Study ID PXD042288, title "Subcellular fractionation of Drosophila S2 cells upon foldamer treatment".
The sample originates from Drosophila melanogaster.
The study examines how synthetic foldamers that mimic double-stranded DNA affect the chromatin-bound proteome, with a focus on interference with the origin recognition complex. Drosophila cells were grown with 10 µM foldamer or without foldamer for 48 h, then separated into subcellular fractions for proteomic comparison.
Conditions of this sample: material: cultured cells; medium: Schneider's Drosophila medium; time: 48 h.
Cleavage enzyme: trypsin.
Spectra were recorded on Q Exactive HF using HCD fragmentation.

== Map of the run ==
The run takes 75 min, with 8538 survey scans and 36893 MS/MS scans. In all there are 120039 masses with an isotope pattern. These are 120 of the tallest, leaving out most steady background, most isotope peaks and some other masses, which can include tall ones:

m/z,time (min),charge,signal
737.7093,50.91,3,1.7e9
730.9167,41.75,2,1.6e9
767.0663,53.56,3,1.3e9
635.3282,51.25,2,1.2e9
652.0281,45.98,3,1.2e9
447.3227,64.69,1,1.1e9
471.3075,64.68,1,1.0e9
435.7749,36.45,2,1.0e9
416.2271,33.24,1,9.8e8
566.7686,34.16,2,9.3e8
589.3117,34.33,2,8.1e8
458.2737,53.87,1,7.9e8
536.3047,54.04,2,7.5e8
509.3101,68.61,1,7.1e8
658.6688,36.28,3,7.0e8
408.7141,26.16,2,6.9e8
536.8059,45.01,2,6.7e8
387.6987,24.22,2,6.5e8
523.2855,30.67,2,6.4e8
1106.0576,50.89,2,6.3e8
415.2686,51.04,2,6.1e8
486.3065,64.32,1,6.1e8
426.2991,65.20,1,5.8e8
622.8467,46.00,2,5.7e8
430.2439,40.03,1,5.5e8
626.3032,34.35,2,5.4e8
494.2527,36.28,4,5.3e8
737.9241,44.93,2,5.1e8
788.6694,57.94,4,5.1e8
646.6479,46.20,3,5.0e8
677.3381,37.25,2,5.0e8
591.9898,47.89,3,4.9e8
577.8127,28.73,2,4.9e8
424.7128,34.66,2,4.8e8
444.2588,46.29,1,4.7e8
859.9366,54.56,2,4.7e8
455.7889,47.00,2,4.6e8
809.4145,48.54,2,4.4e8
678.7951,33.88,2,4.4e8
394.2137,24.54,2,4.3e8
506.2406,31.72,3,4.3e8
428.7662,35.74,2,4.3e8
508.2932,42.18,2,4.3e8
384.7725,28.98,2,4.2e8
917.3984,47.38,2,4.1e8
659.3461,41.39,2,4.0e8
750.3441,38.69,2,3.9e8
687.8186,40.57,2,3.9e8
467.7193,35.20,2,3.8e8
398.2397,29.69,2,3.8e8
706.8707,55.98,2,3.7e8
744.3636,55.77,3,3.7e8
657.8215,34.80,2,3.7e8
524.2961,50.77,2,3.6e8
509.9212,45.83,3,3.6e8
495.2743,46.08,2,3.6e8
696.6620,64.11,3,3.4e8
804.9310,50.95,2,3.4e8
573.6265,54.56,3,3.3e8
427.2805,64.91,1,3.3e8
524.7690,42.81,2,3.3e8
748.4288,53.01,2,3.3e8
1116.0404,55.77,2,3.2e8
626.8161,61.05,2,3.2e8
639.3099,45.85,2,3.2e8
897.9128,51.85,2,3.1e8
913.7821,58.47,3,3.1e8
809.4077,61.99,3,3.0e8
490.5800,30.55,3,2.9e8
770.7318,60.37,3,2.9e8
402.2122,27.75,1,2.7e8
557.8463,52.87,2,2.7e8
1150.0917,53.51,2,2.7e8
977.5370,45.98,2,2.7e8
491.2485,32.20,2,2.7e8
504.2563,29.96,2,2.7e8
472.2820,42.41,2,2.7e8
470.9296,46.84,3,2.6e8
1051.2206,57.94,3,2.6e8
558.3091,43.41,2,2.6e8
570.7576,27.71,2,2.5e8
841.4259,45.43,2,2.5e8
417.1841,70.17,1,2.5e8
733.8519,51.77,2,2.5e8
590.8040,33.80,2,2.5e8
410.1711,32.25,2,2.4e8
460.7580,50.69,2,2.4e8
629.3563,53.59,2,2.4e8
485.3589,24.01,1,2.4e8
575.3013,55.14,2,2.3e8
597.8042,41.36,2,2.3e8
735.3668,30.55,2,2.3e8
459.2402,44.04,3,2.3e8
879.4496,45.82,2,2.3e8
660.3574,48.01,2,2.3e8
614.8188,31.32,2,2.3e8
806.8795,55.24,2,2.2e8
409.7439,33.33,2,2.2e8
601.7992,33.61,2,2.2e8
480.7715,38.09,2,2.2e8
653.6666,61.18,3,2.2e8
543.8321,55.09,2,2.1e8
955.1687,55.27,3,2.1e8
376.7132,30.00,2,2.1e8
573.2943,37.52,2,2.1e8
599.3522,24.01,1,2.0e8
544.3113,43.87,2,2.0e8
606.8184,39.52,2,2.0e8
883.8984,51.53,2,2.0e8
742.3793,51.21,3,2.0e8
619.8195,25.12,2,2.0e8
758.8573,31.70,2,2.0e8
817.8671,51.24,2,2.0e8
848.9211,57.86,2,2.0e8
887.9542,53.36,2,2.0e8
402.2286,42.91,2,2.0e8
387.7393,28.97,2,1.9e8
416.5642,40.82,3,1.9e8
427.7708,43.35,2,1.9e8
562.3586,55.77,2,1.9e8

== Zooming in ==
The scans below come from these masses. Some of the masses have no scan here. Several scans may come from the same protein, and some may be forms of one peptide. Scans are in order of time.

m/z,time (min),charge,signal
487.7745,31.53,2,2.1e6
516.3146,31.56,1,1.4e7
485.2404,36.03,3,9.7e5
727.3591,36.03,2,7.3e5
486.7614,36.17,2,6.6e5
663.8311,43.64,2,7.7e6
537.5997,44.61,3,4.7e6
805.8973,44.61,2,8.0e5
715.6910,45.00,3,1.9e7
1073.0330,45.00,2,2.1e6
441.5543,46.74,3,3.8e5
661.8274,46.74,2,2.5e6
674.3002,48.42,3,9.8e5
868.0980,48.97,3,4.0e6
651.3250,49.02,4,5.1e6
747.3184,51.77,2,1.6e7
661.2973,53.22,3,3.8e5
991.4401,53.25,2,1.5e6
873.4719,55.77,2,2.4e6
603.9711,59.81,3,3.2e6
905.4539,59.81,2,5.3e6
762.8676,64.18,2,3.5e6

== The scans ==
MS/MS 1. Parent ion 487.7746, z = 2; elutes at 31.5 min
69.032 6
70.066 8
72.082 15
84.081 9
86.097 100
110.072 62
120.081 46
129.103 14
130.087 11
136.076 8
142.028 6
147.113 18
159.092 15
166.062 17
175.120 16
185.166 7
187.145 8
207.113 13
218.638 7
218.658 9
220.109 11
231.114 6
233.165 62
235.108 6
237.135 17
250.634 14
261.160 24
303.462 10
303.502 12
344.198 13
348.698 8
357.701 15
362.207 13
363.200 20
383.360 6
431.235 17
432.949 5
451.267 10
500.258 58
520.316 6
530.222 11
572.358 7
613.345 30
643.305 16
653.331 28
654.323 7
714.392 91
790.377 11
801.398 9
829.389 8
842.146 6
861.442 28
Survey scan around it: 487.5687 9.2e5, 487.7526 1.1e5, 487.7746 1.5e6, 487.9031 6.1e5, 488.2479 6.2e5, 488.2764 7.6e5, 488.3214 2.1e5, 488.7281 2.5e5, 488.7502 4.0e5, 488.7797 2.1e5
Annotation: {"y1": 175.120, "y3": 363.200, "y4": 500.258, "y4^2+": 250.634, "y5": 613.345, "y6": 714.392, "y6^2+": 357.701, "y7^2+": 431.235, "b2": 261.160, "b3": 362.207, "y6-H2O^2+": 348.698, "b3-H2O": 344.198, "a2": 233.165, "imm(L/I)": 86.097, "imm(H)": 110.072, "imm(F)": 120.081}
Candidate: IFTIHTSR
Confidence: 0.99
Could also be: none

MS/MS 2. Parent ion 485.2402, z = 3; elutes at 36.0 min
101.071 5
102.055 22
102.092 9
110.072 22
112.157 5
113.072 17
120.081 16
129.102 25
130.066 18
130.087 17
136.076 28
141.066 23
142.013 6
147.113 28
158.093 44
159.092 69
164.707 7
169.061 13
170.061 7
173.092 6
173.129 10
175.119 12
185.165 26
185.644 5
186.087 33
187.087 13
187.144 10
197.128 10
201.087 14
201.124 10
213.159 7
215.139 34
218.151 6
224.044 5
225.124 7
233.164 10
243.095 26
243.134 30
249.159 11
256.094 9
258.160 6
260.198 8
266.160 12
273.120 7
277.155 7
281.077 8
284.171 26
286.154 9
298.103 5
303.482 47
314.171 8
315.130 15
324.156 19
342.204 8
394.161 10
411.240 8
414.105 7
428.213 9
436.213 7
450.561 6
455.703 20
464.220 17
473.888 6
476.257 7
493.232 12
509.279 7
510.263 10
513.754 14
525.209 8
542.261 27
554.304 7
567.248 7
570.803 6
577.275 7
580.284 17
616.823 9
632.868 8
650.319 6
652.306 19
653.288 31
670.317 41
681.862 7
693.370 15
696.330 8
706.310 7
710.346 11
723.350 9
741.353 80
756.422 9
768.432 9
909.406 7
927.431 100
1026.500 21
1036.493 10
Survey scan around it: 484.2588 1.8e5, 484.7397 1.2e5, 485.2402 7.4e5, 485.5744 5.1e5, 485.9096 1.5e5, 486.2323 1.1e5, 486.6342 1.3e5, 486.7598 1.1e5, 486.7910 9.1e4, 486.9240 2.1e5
Annotation: {"y1": 147.113, "y2": 284.171, "y4": 542.261, "y5": 670.317, "y6": 741.353, "y7": 927.431, "y7^2+": 464.220, "y8": 1026.500, "y8^2+": 513.754, "b2": 186.087, "b3": 315.130, "b4": 428.213, "y1-H2O": 129.102, "y1-NH3": 130.087, "y2-H2O": 266.160, "y5-H2O": 652.306, "y5-NH3": 653.288, "y6-H2O": 723.350, "y7-NH3^2+": 455.703, "b2-NH3": 169.061, "b3-NH3": 298.103, "b6-NH3": 696.330, "a2": 158.093, "internal-AE-CO": 173.092, "internal-LV-CO": 185.165, "internal-AE": 201.087, "internal-LV": 213.159, "internal-EL-CO": 215.139, "internal-EL-H2O": 225.124, "internal-EL": 243.134, "internal-VW-CO": 258.160, "internal-VW": 286.154, "internal-AEL": 314.171, "internal-ELV": 342.204, "imm(Q)": 101.071, "imm(E)": 102.055, "imm(H)": 110.072, "imm(W)": 159.092}
Candidate: NAELVWAQEEHK
Confidence: 0.99
Could also be: none

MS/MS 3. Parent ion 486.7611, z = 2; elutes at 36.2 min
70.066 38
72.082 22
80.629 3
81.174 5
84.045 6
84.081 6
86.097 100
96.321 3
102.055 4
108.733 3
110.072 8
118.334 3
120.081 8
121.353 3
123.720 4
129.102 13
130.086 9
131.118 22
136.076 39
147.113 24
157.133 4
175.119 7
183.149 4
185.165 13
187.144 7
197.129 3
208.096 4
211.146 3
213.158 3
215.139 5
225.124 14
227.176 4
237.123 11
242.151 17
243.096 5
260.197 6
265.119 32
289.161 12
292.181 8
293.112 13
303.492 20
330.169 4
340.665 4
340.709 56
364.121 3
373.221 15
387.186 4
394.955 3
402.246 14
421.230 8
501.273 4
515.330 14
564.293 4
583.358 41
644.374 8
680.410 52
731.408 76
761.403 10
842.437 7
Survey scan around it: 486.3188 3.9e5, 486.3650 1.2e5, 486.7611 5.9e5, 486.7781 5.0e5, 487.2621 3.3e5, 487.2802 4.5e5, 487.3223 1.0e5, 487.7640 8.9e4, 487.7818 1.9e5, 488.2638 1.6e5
Annotation: {"y1": 175.119, "y3": 373.221, "y5": 583.358, "y5^2+": 292.181, "y6": 680.410, "y6^2+": 340.709, "b2": 293.112, "a2": 265.119, "internal-PI-CO": 183.149, "internal-PI": 211.146, "imm(P)": 70.066, "imm(E-H2O)": 84.045, "imm(L/I)": 86.097, "imm(E)": 102.055, "imm(Y)": 136.076}
Candidate: YEPPIPTR
Confidence: 0.80
Could also be: none

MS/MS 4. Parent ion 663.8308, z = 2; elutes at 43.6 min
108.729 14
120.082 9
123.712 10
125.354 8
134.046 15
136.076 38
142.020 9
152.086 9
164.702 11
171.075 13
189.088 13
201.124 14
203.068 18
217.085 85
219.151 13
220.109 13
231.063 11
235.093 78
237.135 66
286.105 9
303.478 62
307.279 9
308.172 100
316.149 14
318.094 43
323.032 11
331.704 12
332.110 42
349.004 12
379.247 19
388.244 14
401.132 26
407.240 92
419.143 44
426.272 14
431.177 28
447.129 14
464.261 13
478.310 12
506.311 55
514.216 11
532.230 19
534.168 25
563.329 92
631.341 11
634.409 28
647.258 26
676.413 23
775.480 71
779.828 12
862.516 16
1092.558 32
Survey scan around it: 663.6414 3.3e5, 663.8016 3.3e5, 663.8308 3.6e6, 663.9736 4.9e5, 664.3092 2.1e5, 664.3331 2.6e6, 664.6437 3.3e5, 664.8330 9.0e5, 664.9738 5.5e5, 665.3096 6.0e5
Annotation: {"y1": 134.046, "y2": 235.093, "b2": 237.135, "b3": 308.172, "b4": 407.240, "b5": 506.311, "b6": 563.329, "b7^2+": 331.704, "b8": 775.480, "b8^2+": 388.244, "b9": 862.516, "b11": 1092.558, "y2-H2O": 217.085, "y3-H2O": 332.110, "y5-H2O": 534.168, "y6-H2O": 647.258, "a4": 379.247, "a5": 478.310, "internal-LS": 201.124, "internal-SD": 203.068, "internal-DD": 231.063, "internal-LSD": 316.149, "internal-SDD": 318.094, "internal-SDDT": 419.143, "internal-LSDD": 431.177}
Candidate: VHAVVGVLSDDTD
Confidence: 0.99
Could also be: none

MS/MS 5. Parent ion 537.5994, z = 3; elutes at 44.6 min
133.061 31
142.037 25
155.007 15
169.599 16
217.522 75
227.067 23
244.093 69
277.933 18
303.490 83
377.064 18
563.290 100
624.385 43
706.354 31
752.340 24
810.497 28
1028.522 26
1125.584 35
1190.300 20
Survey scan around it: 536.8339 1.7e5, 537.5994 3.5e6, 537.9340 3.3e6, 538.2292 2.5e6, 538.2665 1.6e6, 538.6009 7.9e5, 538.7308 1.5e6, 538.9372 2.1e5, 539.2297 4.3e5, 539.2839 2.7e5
Annotation: {"y5": 624.385, "y7": 810.497, "y9": 1028.522, "y10": 1125.584, "y10^2+": 563.290, "b2": 244.093, "b2-NH3": 227.067}
Candidate: DQLEPGC[+58.0055]SVLLNHK
Confidence: 0.90
Could also be: none

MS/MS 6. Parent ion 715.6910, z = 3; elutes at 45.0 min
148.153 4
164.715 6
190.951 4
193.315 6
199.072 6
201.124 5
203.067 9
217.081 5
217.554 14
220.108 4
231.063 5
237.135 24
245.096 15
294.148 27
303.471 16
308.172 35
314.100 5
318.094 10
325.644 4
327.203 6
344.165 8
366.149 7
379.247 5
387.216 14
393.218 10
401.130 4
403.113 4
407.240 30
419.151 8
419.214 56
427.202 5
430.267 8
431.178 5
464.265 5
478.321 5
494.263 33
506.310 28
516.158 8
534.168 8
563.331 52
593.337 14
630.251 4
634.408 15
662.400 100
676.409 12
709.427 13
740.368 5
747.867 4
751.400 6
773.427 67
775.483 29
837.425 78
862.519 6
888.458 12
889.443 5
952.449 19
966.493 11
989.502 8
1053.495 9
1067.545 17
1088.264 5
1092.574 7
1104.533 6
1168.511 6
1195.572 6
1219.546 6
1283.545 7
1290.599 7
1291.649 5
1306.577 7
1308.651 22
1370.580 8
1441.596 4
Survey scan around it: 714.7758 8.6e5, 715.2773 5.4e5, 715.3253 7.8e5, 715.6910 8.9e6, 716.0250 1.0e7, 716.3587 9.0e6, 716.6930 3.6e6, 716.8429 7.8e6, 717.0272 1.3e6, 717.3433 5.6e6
Against scan 4, this peptide measures about 818.40 Da heavier. Recurring here: scan 4's b2, b3, b4, b5, b6, b8, b9 and b11. Shifted by that mass: that scan's y1 to 952.449 (y8 here), y2 to 1053.495 (y9 here).
Annotation: {"y2": 294.148, "y3": 393.218, "y4": 494.263, "y5": 593.337, "y6": 740.368, "y7": 837.425, "y7^2+": 419.214, "y8": 952.449, "y9": 1053.495, "y10": 1168.511, "y11": 1283.545, "y12": 1370.580, "b2": 237.135, "b3": 308.172, "b4": 407.240, "b5": 506.310, "b6": 563.331, "b7": 662.400, "b8": 775.483, "b9": 862.519, "b11": 1092.574, "b13": 1308.651, "y4-CH4SO": 430.267, "y7-CH4SO": 773.427, "y7-CH4SO^2+": 387.216, "y9-CH4SO": 989.502, "y11-CH4SO": 1219.546, "y12-CH4SO": 1306.577, "a4": 379.247, "a7": 634.408, "internal-DT-H2O": 199.072, "internal-LS": 201.124, "internal-SD": 203.067, "internal-DT": 217.081, "internal-DD": 231.063, "internal-PM(ox)": 245.096, "internal-SDD": 318.094, "internal-AVVG": 327.203, "internal-PM(ox)V": 344.165, "internal-LSDD": 431.178}
Candidate: VHAVVGVLSDDTDPM(ox)VTVM(ox)K
Confidence: 0.99
Could also be: none

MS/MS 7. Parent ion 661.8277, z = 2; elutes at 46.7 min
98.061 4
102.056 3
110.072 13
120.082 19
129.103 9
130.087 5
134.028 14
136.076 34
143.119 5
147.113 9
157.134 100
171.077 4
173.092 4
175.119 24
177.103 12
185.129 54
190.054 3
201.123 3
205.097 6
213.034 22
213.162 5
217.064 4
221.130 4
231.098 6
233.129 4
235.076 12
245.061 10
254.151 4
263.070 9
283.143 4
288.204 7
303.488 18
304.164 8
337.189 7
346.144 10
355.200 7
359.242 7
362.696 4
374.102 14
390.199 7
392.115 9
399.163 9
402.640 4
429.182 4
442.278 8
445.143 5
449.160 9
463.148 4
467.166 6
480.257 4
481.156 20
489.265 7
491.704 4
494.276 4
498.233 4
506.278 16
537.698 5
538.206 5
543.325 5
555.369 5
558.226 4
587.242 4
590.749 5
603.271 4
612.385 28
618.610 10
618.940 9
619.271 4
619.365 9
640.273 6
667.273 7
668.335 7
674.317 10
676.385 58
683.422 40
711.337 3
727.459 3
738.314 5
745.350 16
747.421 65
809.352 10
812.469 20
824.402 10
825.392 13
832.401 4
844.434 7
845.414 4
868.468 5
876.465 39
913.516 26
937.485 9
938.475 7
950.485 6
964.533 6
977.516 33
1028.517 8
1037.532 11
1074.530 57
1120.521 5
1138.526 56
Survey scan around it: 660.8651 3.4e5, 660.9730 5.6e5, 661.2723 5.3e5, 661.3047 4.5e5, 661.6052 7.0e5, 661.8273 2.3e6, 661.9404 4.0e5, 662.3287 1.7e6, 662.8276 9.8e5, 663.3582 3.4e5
Annotation: {"y1": 175.119, "y2": 288.204, "y3": 359.242, "y4": 506.278, "y5": 619.365, "y6": 676.385, "y7": 747.421, "y8": 876.465, "y9": 977.516, "y9^2+": 489.265, "y10": 1138.526, "b2": 185.129, "b3": 346.144, "y4-CH4SO": 442.278, "y6-CH4SO": 612.385, "y7-CH4SO": 683.422, "y8-CH4SO": 812.469, "y9-CH4SO": 913.516, "y9-H2O^2+": 480.257, "y10-CH4SO": 1074.530, "y10-H2O": 1120.521, "b4-H2O": 429.182, "b5-H2O": 558.226, "a2": 157.134, "internal-C[+58.0055]TE-H2O": 374.102, "internal-C[+58.0055]TE": 392.115, "internal-C[+58.0055]TEA": 463.148, "imm(E)": 102.056}
Candidate: AIC[+58.0055]TEAGLM[+15.9949]ALR
Confidence: 0.90
Could also be: none

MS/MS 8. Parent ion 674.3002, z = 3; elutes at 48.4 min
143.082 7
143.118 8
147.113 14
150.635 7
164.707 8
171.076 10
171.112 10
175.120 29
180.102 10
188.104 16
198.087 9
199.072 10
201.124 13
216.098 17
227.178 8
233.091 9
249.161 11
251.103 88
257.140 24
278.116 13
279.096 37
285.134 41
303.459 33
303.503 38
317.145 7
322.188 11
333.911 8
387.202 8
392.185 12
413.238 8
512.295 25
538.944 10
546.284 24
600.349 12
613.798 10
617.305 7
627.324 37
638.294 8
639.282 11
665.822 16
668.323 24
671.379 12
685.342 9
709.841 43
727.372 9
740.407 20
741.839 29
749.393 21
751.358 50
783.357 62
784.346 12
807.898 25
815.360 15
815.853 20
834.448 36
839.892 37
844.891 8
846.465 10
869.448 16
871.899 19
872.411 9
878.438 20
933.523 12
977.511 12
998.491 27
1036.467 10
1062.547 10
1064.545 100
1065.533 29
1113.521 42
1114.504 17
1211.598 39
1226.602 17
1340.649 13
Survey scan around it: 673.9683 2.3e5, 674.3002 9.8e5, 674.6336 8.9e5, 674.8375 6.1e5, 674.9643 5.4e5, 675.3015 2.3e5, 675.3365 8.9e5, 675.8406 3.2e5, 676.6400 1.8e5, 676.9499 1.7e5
Annotation: {"y1": 175.120, "y8^2+": 546.284, "y10^2+": 668.323, "y11^2+": 741.839, "y12^2+": 815.360, "y13^2+": 871.899, "b2": 279.096, "b3": 392.185, "y5-NH3": 685.342, "y11-CH4SO^2+": 709.841, "y12-CH4SO^2+": 783.357, "a2": 251.103}
Candidate: DYLM(ox)M(ox)EDEFIRNQER
Confidence: 0.70
Could also be: none
Likely also present: HFSVEGQLEFR (2+), giving b2 285.134, y2 322.188, y6 749.393, y7 878.438, y8 977.511, y9 1064.545

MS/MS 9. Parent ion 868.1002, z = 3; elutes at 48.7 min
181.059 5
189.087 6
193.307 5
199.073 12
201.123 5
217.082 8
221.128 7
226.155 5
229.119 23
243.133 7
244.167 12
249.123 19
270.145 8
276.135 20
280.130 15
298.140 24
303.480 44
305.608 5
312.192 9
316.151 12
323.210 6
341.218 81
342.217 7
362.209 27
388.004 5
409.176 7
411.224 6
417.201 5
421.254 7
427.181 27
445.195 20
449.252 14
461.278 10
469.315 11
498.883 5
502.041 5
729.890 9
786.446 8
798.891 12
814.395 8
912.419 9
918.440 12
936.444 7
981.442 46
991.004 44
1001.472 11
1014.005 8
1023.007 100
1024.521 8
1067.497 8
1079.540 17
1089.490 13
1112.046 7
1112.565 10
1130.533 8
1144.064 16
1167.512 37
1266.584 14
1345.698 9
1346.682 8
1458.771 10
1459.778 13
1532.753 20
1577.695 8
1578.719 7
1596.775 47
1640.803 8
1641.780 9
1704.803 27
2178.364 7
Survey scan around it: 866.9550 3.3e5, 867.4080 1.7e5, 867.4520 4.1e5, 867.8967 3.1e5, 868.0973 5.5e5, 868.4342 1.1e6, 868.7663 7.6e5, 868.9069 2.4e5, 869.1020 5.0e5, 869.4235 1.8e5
Annotation: {"y2": 244.167, "y3": 341.218, "y4": 469.315, "y7": 786.446, "y13": 1596.775, "y13^2+": 798.891, "y17^2+": 1023.007, "y18^2+": 1079.540, "y19^2+": 1144.064, "b2": 217.082, "b3": 316.151, "b4": 445.195, "b18^2+": 1067.497, "y2-H2O": 226.155, "y3-H2O": 323.210, "y8-H2O^2+": 449.252, "y17-CH4SO^2+": 991.004, "y17-H2O^2+": 1014.005, "b2-H2O": 199.073, "b3-H2O": 298.140, "b4-H2O": 427.181, "a2": 189.087, "a4": 417.201, "internal-VE-CO": 201.123, "internal-VE": 229.119, "internal-EL": 243.133, "internal-PLT": 312.192}
Candidate: ESVELPLTHPEYYEEM(ox)GIKPPK
Confidence: 0.90
Could also be: none

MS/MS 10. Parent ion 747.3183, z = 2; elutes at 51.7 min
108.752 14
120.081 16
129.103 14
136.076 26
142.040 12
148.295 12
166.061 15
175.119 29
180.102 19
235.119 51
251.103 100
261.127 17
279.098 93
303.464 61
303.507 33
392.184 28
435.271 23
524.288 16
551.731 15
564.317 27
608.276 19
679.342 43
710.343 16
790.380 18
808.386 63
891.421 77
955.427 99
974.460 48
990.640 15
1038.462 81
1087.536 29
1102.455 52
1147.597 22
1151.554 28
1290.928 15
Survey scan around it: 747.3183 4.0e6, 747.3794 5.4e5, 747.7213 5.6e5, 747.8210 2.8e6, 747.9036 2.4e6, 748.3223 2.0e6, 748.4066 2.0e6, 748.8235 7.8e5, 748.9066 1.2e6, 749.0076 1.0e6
Annotation: {"y1": 175.119, "y3": 435.271, "y4": 564.317, "y5": 679.342, "y6": 808.386, "y7": 955.427, "y8": 1102.455, "y8^2+": 551.731, "y9^2+": 608.276, "b2": 279.098, "b3": 392.184, "y6-H2O": 790.380, "y7-CH4SO": 891.421, "y8-CH4SO": 1038.462, "a2": 251.103, "internal-LM(ox)": 261.127, "imm(F)": 120.081, "imm(Y)": 136.076}
Candidate: DYLM(ox)M(ox)EDEFIR
Confidence: 0.99
Could also be: none

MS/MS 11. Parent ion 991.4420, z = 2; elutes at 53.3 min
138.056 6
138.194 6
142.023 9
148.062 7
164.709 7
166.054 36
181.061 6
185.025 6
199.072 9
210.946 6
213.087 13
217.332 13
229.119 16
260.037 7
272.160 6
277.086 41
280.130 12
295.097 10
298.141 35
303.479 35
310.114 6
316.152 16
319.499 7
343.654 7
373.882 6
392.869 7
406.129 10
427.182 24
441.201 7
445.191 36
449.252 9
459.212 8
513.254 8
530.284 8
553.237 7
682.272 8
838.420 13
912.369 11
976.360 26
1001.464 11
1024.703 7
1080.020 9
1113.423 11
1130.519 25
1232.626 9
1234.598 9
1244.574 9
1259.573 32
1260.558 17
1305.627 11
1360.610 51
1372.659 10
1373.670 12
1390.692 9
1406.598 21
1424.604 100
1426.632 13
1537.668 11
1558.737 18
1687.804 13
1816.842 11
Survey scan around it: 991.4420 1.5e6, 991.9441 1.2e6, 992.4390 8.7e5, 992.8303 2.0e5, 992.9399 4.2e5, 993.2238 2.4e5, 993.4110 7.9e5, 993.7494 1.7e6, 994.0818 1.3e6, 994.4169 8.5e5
Relative to scan 9, this peptide measures about 620.41 Da lighter. Shared peaks include that scan's b3 and b4. Moved by the same mass: that scan's y13 to 976.360 (y7 here).
Annotation: {"y1": 166.054, "y2": 295.097, "y7": 976.360, "y8": 1113.423, "y11": 1424.604, "y12": 1537.668, "b3": 316.152, "b4": 445.191, "b11": 1232.626, "b13": 1558.737, "b14": 1687.804, "b15": 1816.842, "y2-H2O": 277.086, "y3-H2O": 406.129, "y7-CH4SO": 912.369, "y11-CH4SO": 1360.610, "y11-H2O": 1406.598, "b2-H2O": 199.072, "b3-H2O": 298.141, "b4-H2O": 427.182, "internal-VE": 229.119, "internal-PLTH": 449.252, "internal-PEYYE": 682.272}
Candidate: ESVELPLTHPEYYEEM(ox)
Confidence: 0.99
Could also be: none

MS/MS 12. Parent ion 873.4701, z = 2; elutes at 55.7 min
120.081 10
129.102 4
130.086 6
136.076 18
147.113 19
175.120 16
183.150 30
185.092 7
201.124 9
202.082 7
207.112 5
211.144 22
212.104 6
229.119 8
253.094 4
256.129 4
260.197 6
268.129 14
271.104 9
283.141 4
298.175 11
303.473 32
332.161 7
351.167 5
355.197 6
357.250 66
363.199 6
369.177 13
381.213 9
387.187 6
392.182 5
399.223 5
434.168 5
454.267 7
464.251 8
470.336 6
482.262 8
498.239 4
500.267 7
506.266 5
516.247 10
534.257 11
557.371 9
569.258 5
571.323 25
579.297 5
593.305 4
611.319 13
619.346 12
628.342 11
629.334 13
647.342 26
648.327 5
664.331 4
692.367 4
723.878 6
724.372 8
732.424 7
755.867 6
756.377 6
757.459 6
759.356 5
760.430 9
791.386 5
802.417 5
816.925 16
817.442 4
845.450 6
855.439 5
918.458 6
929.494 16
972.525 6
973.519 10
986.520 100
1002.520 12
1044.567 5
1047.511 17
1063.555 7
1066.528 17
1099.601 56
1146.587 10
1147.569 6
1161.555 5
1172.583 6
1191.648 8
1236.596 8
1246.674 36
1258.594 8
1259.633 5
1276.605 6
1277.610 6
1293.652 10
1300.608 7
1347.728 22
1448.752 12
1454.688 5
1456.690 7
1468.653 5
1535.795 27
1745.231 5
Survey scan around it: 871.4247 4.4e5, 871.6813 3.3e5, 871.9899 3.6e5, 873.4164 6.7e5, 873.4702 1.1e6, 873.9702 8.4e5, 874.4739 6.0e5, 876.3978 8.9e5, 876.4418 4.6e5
Annotation: {"y1": 147.113, "y2": 260.197, "y3": 357.250, "y4": 470.336, "y5": 557.371, "y7": 757.459, "y9": 929.494, "y10": 986.520, "y11": 1099.601, "y12": 1246.674, "y13": 1347.728, "y14": 1448.752, "y15": 1535.795, "y16^2+": 816.925, "b2": 211.144, "b3": 298.175, "b4": 399.223, "b5": 500.267, "b6": 647.342, "b7": 760.430, "b8": 817.442, "b13": 1276.605, "y1-H2O": 129.102, "y1-NH3": 130.086, "y8-NH3": 855.439, "b4-H2O": 381.213, "b5-H2O": 482.262, "b6-H2O": 629.334, "b13-H2O": 1258.594, "a2": 183.150, "a6": 619.346, "internal-PS": 185.092, "internal-SL": 201.124, "internal-PSTT": 387.187, "internal-PSTTF": 534.257, "imm(F)": 120.081, "b13 isotope": 1277.610}
Candidate: LPSTTFIGGDEASLPLK
Confidence: 0.99
Could also be: none

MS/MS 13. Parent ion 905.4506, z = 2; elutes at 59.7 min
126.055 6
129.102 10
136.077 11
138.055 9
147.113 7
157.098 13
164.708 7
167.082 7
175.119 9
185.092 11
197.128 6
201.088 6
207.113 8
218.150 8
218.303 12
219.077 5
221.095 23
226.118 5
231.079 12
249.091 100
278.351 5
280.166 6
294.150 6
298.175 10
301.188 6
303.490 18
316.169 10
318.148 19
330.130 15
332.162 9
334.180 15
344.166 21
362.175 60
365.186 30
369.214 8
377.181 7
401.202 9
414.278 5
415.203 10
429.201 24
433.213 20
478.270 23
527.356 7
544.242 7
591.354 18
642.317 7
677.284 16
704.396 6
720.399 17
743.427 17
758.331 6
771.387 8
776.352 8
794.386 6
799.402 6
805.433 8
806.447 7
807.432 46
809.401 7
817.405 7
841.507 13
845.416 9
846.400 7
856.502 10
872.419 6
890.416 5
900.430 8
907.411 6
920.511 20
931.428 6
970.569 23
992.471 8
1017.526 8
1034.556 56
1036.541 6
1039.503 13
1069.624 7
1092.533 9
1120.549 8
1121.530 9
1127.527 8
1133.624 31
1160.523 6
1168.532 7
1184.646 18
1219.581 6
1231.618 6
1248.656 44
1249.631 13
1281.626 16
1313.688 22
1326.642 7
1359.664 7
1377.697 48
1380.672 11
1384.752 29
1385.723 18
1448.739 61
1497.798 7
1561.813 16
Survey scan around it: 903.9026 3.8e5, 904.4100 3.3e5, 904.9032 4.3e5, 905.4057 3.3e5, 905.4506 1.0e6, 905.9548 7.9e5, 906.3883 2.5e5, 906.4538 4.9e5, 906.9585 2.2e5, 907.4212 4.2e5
Annotation: {"y1": 147.113, "y2": 218.150, "y3": 365.186, "y4": 478.270, "y5": 591.354, "y6": 720.399, "y7": 807.432, "y8": 920.511, "y9": 1034.556, "y10": 1133.624, "y11": 1248.656, "y12": 1377.697, "y13": 1448.739, "y14": 1561.813, "b2": 249.091, "b3": 362.175, "b4": 433.213, "b6": 677.284, "b7": 776.352, "y1-H2O": 129.102, "y3-CH4SO": 301.188, "y5-CH4SO": 527.356, "y7-CH4SO": 743.427, "y9-NH3": 1017.526, "y10-CH4SO": 1069.624, "y11-NH3": 1231.618, "b2-CH4SO": 185.092, "b2-H2O": 231.079, "b3-CH4SO": 298.175, "b3-H2O": 344.166, "b4-CH4SO": 369.214, "b4-H2O": 415.203, "b5-H2O": 544.242, "b7-H2O": 758.331, "a2": 221.095, "a3": 334.180, "internal-AE": 201.088, "internal-IM(ox)A": 332.162, "internal-LAED": 429.201}
Candidate: M(ox)TLAEDVNLSELIM(ox)AK
Confidence: 0.99
Could also be: none

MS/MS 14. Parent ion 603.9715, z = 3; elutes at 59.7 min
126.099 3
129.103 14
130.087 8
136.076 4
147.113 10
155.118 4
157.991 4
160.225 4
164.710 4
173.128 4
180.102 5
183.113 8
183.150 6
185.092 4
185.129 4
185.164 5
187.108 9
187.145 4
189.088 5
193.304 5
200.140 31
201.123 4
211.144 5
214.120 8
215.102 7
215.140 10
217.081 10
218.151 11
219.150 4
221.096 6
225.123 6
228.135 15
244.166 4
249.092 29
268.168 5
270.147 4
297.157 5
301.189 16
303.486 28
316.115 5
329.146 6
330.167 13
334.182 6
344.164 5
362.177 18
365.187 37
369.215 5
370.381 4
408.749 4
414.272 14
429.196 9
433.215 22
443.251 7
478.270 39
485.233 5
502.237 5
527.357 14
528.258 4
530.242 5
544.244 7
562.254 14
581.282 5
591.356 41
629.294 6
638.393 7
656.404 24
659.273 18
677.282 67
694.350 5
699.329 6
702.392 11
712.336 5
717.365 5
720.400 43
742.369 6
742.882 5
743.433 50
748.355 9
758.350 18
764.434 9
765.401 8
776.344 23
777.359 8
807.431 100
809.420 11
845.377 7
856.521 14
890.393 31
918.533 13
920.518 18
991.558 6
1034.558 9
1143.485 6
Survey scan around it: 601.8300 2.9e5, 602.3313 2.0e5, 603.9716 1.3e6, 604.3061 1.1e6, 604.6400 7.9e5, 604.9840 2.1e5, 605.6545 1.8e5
Same neutral mass as scan 13, at another charge and at about the same time. Recurring here: that scan's y2, y3, y4, y5, y6, y7, y8 and y9.
Annotation: {"y1": 147.113, "y2": 218.151, "y3": 365.187, "y4": 478.270, "y5": 591.356, "y6": 720.400, "y7": 807.431, "y8": 920.518, "y9": 1034.558, "b2": 249.092, "b3": 362.177, "b4": 433.215, "b5": 562.254, "b6": 677.282, "b7": 776.344, "b8": 890.393, "y1-H2O": 129.103, "y1-NH3": 130.087, "y2-H2O": 200.140, "y2-NH3": 201.123, "y3-CH4SO": 301.189, "y4-CH4SO": 414.272, "y5-CH4SO": 527.357, "y6-CH4SO": 656.404, "y6-H2O": 702.392, "y7-CH4SO": 743.433, "y8-CH4SO": 856.521, "b2-CH4SO": 185.092, "b3-H2O": 344.164, "b4-CH4SO": 369.215, "b5-H2O": 544.244, "b6-H2O": 659.273, "b7-H2O": 758.350, "a2": 221.096, "a3": 334.182, "a7": 748.355, "internal-LA": 185.129, "internal-DV-CO": 187.108, "internal-TL-CO": 187.145, "internal-SE-CO": 189.088, "internal-VN": 214.120, "internal-DV": 215.102, "internal-TL": 215.140, "internal-SE": 217.081, "internal-NL": 228.135, "internal-AED": 316.115, "internal-DVN": 329.146, "internal-LSE": 330.167, "internal-LSEL": 443.251}
Candidate: M(ox)TLAEDVNLSELIM(ox)AK
Confidence: 0.99
Could also be: none

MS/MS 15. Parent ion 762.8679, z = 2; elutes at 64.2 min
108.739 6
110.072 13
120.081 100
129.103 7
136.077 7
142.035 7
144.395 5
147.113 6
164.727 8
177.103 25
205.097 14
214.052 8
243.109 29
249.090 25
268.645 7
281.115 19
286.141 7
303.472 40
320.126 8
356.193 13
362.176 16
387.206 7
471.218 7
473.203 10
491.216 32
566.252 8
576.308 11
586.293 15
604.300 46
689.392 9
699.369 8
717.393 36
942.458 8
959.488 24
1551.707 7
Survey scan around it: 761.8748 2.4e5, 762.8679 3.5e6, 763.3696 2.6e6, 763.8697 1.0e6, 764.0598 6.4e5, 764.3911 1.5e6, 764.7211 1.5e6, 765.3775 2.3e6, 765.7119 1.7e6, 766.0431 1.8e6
Annotation: {"y2": 281.115, "y5": 566.252, "b2": 249.090, "b3": 362.176, "b4": 491.216, "b5": 604.300, "b6": 717.393, "b8": 959.488, "y3-H2O": 320.126, "b4-H2O": 473.203, "b5-H2O": 586.293, "b6-H2O": 699.369, "b8-NH3": 942.458, "a5": 576.308, "a6": 689.392, "internal-GF-CO": 177.103, "internal-GF": 205.097, "internal-NQ": 243.109, "internal-LDG": 286.141, "internal-LNQ": 356.193, "internal-NQLD": 471.218, "imm(F)": 120.081}
Candidate: TM(ox)LELLNQLDGFD
Confidence: 0.50
Could also be: TM(ox)LELINQLDGFD - 0.50
The I/L forms fit the peaks equally well.

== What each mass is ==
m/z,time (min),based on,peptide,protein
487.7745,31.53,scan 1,IFTIHTSR,Rpt2
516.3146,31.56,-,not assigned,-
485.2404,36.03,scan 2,NAELVWAQEEHK,Ogdh1
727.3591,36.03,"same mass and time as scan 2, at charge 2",NAELVWAQEEHK,Ogdh1
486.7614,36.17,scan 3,YEPPIPTR (uncertain),"Rpt2, if the peptide is right"
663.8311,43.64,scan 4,VHAVVGVLSDDTD,Rpt2
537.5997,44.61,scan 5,DQLEPGC[+58.0055]SVLLNHK,Rpt2
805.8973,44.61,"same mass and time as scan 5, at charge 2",DQLEPGC[+58.0055]SVLLNHK,Rpt2
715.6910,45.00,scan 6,VHAVVGVLSDDTDPM(ox)VTVM(ox)K,Rpt2
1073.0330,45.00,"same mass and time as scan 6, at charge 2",VHAVVGVLSDDTDPM(ox)VTVM(ox)K,Rpt2
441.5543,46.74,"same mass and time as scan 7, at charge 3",AIC[+58.0055]TEAGLM[+15.9949]ALR,Rpt2
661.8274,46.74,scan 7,AIC[+58.0055]TEAGLM[+15.9949]ALR,Rpt2
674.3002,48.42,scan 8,DYLM(ox)M(ox)EDEFIRNQER (uncertain),"Rpt2, if the peptide is right"
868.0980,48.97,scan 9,ESVELPLTHPEYYEEM(ox)GIKPPK,Rpt2
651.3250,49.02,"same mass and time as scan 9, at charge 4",ESVELPLTHPEYYEEM(ox)GIKPPK,Rpt2
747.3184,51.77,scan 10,DYLM(ox)M(ox)EDEFIR,Rpt2
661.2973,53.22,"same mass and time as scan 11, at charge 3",ESVELPLTHPEYYEEM(ox),Rpt2
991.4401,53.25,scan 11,ESVELPLTHPEYYEEM(ox),Rpt2
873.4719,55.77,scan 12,LPSTTFIGGDEASLPLK,Ogdh1
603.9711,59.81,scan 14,M(ox)TLAEDVNLSELIM(ox)AK,Rpt2
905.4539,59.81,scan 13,M(ox)TLAEDVNLSELIM(ox)AK,Rpt2
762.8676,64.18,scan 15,TM(ox)LELLNQLDGFD (I or L uncertain),Rpt2

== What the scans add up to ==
- Scans 1, 4, 5, 6, 7, 9, 10, 11, 13, 14 and 15: 10 peptides of 26S proteasome regulatory subunit 4 (Rpt2, P48601). These scans cover residues 69-79, 141-174, 198-219, 307-319, 363-386 and 396-407 of its 439 residues. Scans 3 and 8 may belong here too.
- Scans 2 and 12: 2 peptides of 2-oxoglutarate dehydrogenase, mitochondrial (Ogdh1, A8JNU6). These scans cover residues 183-199 and 942-953 of its 1105 residues.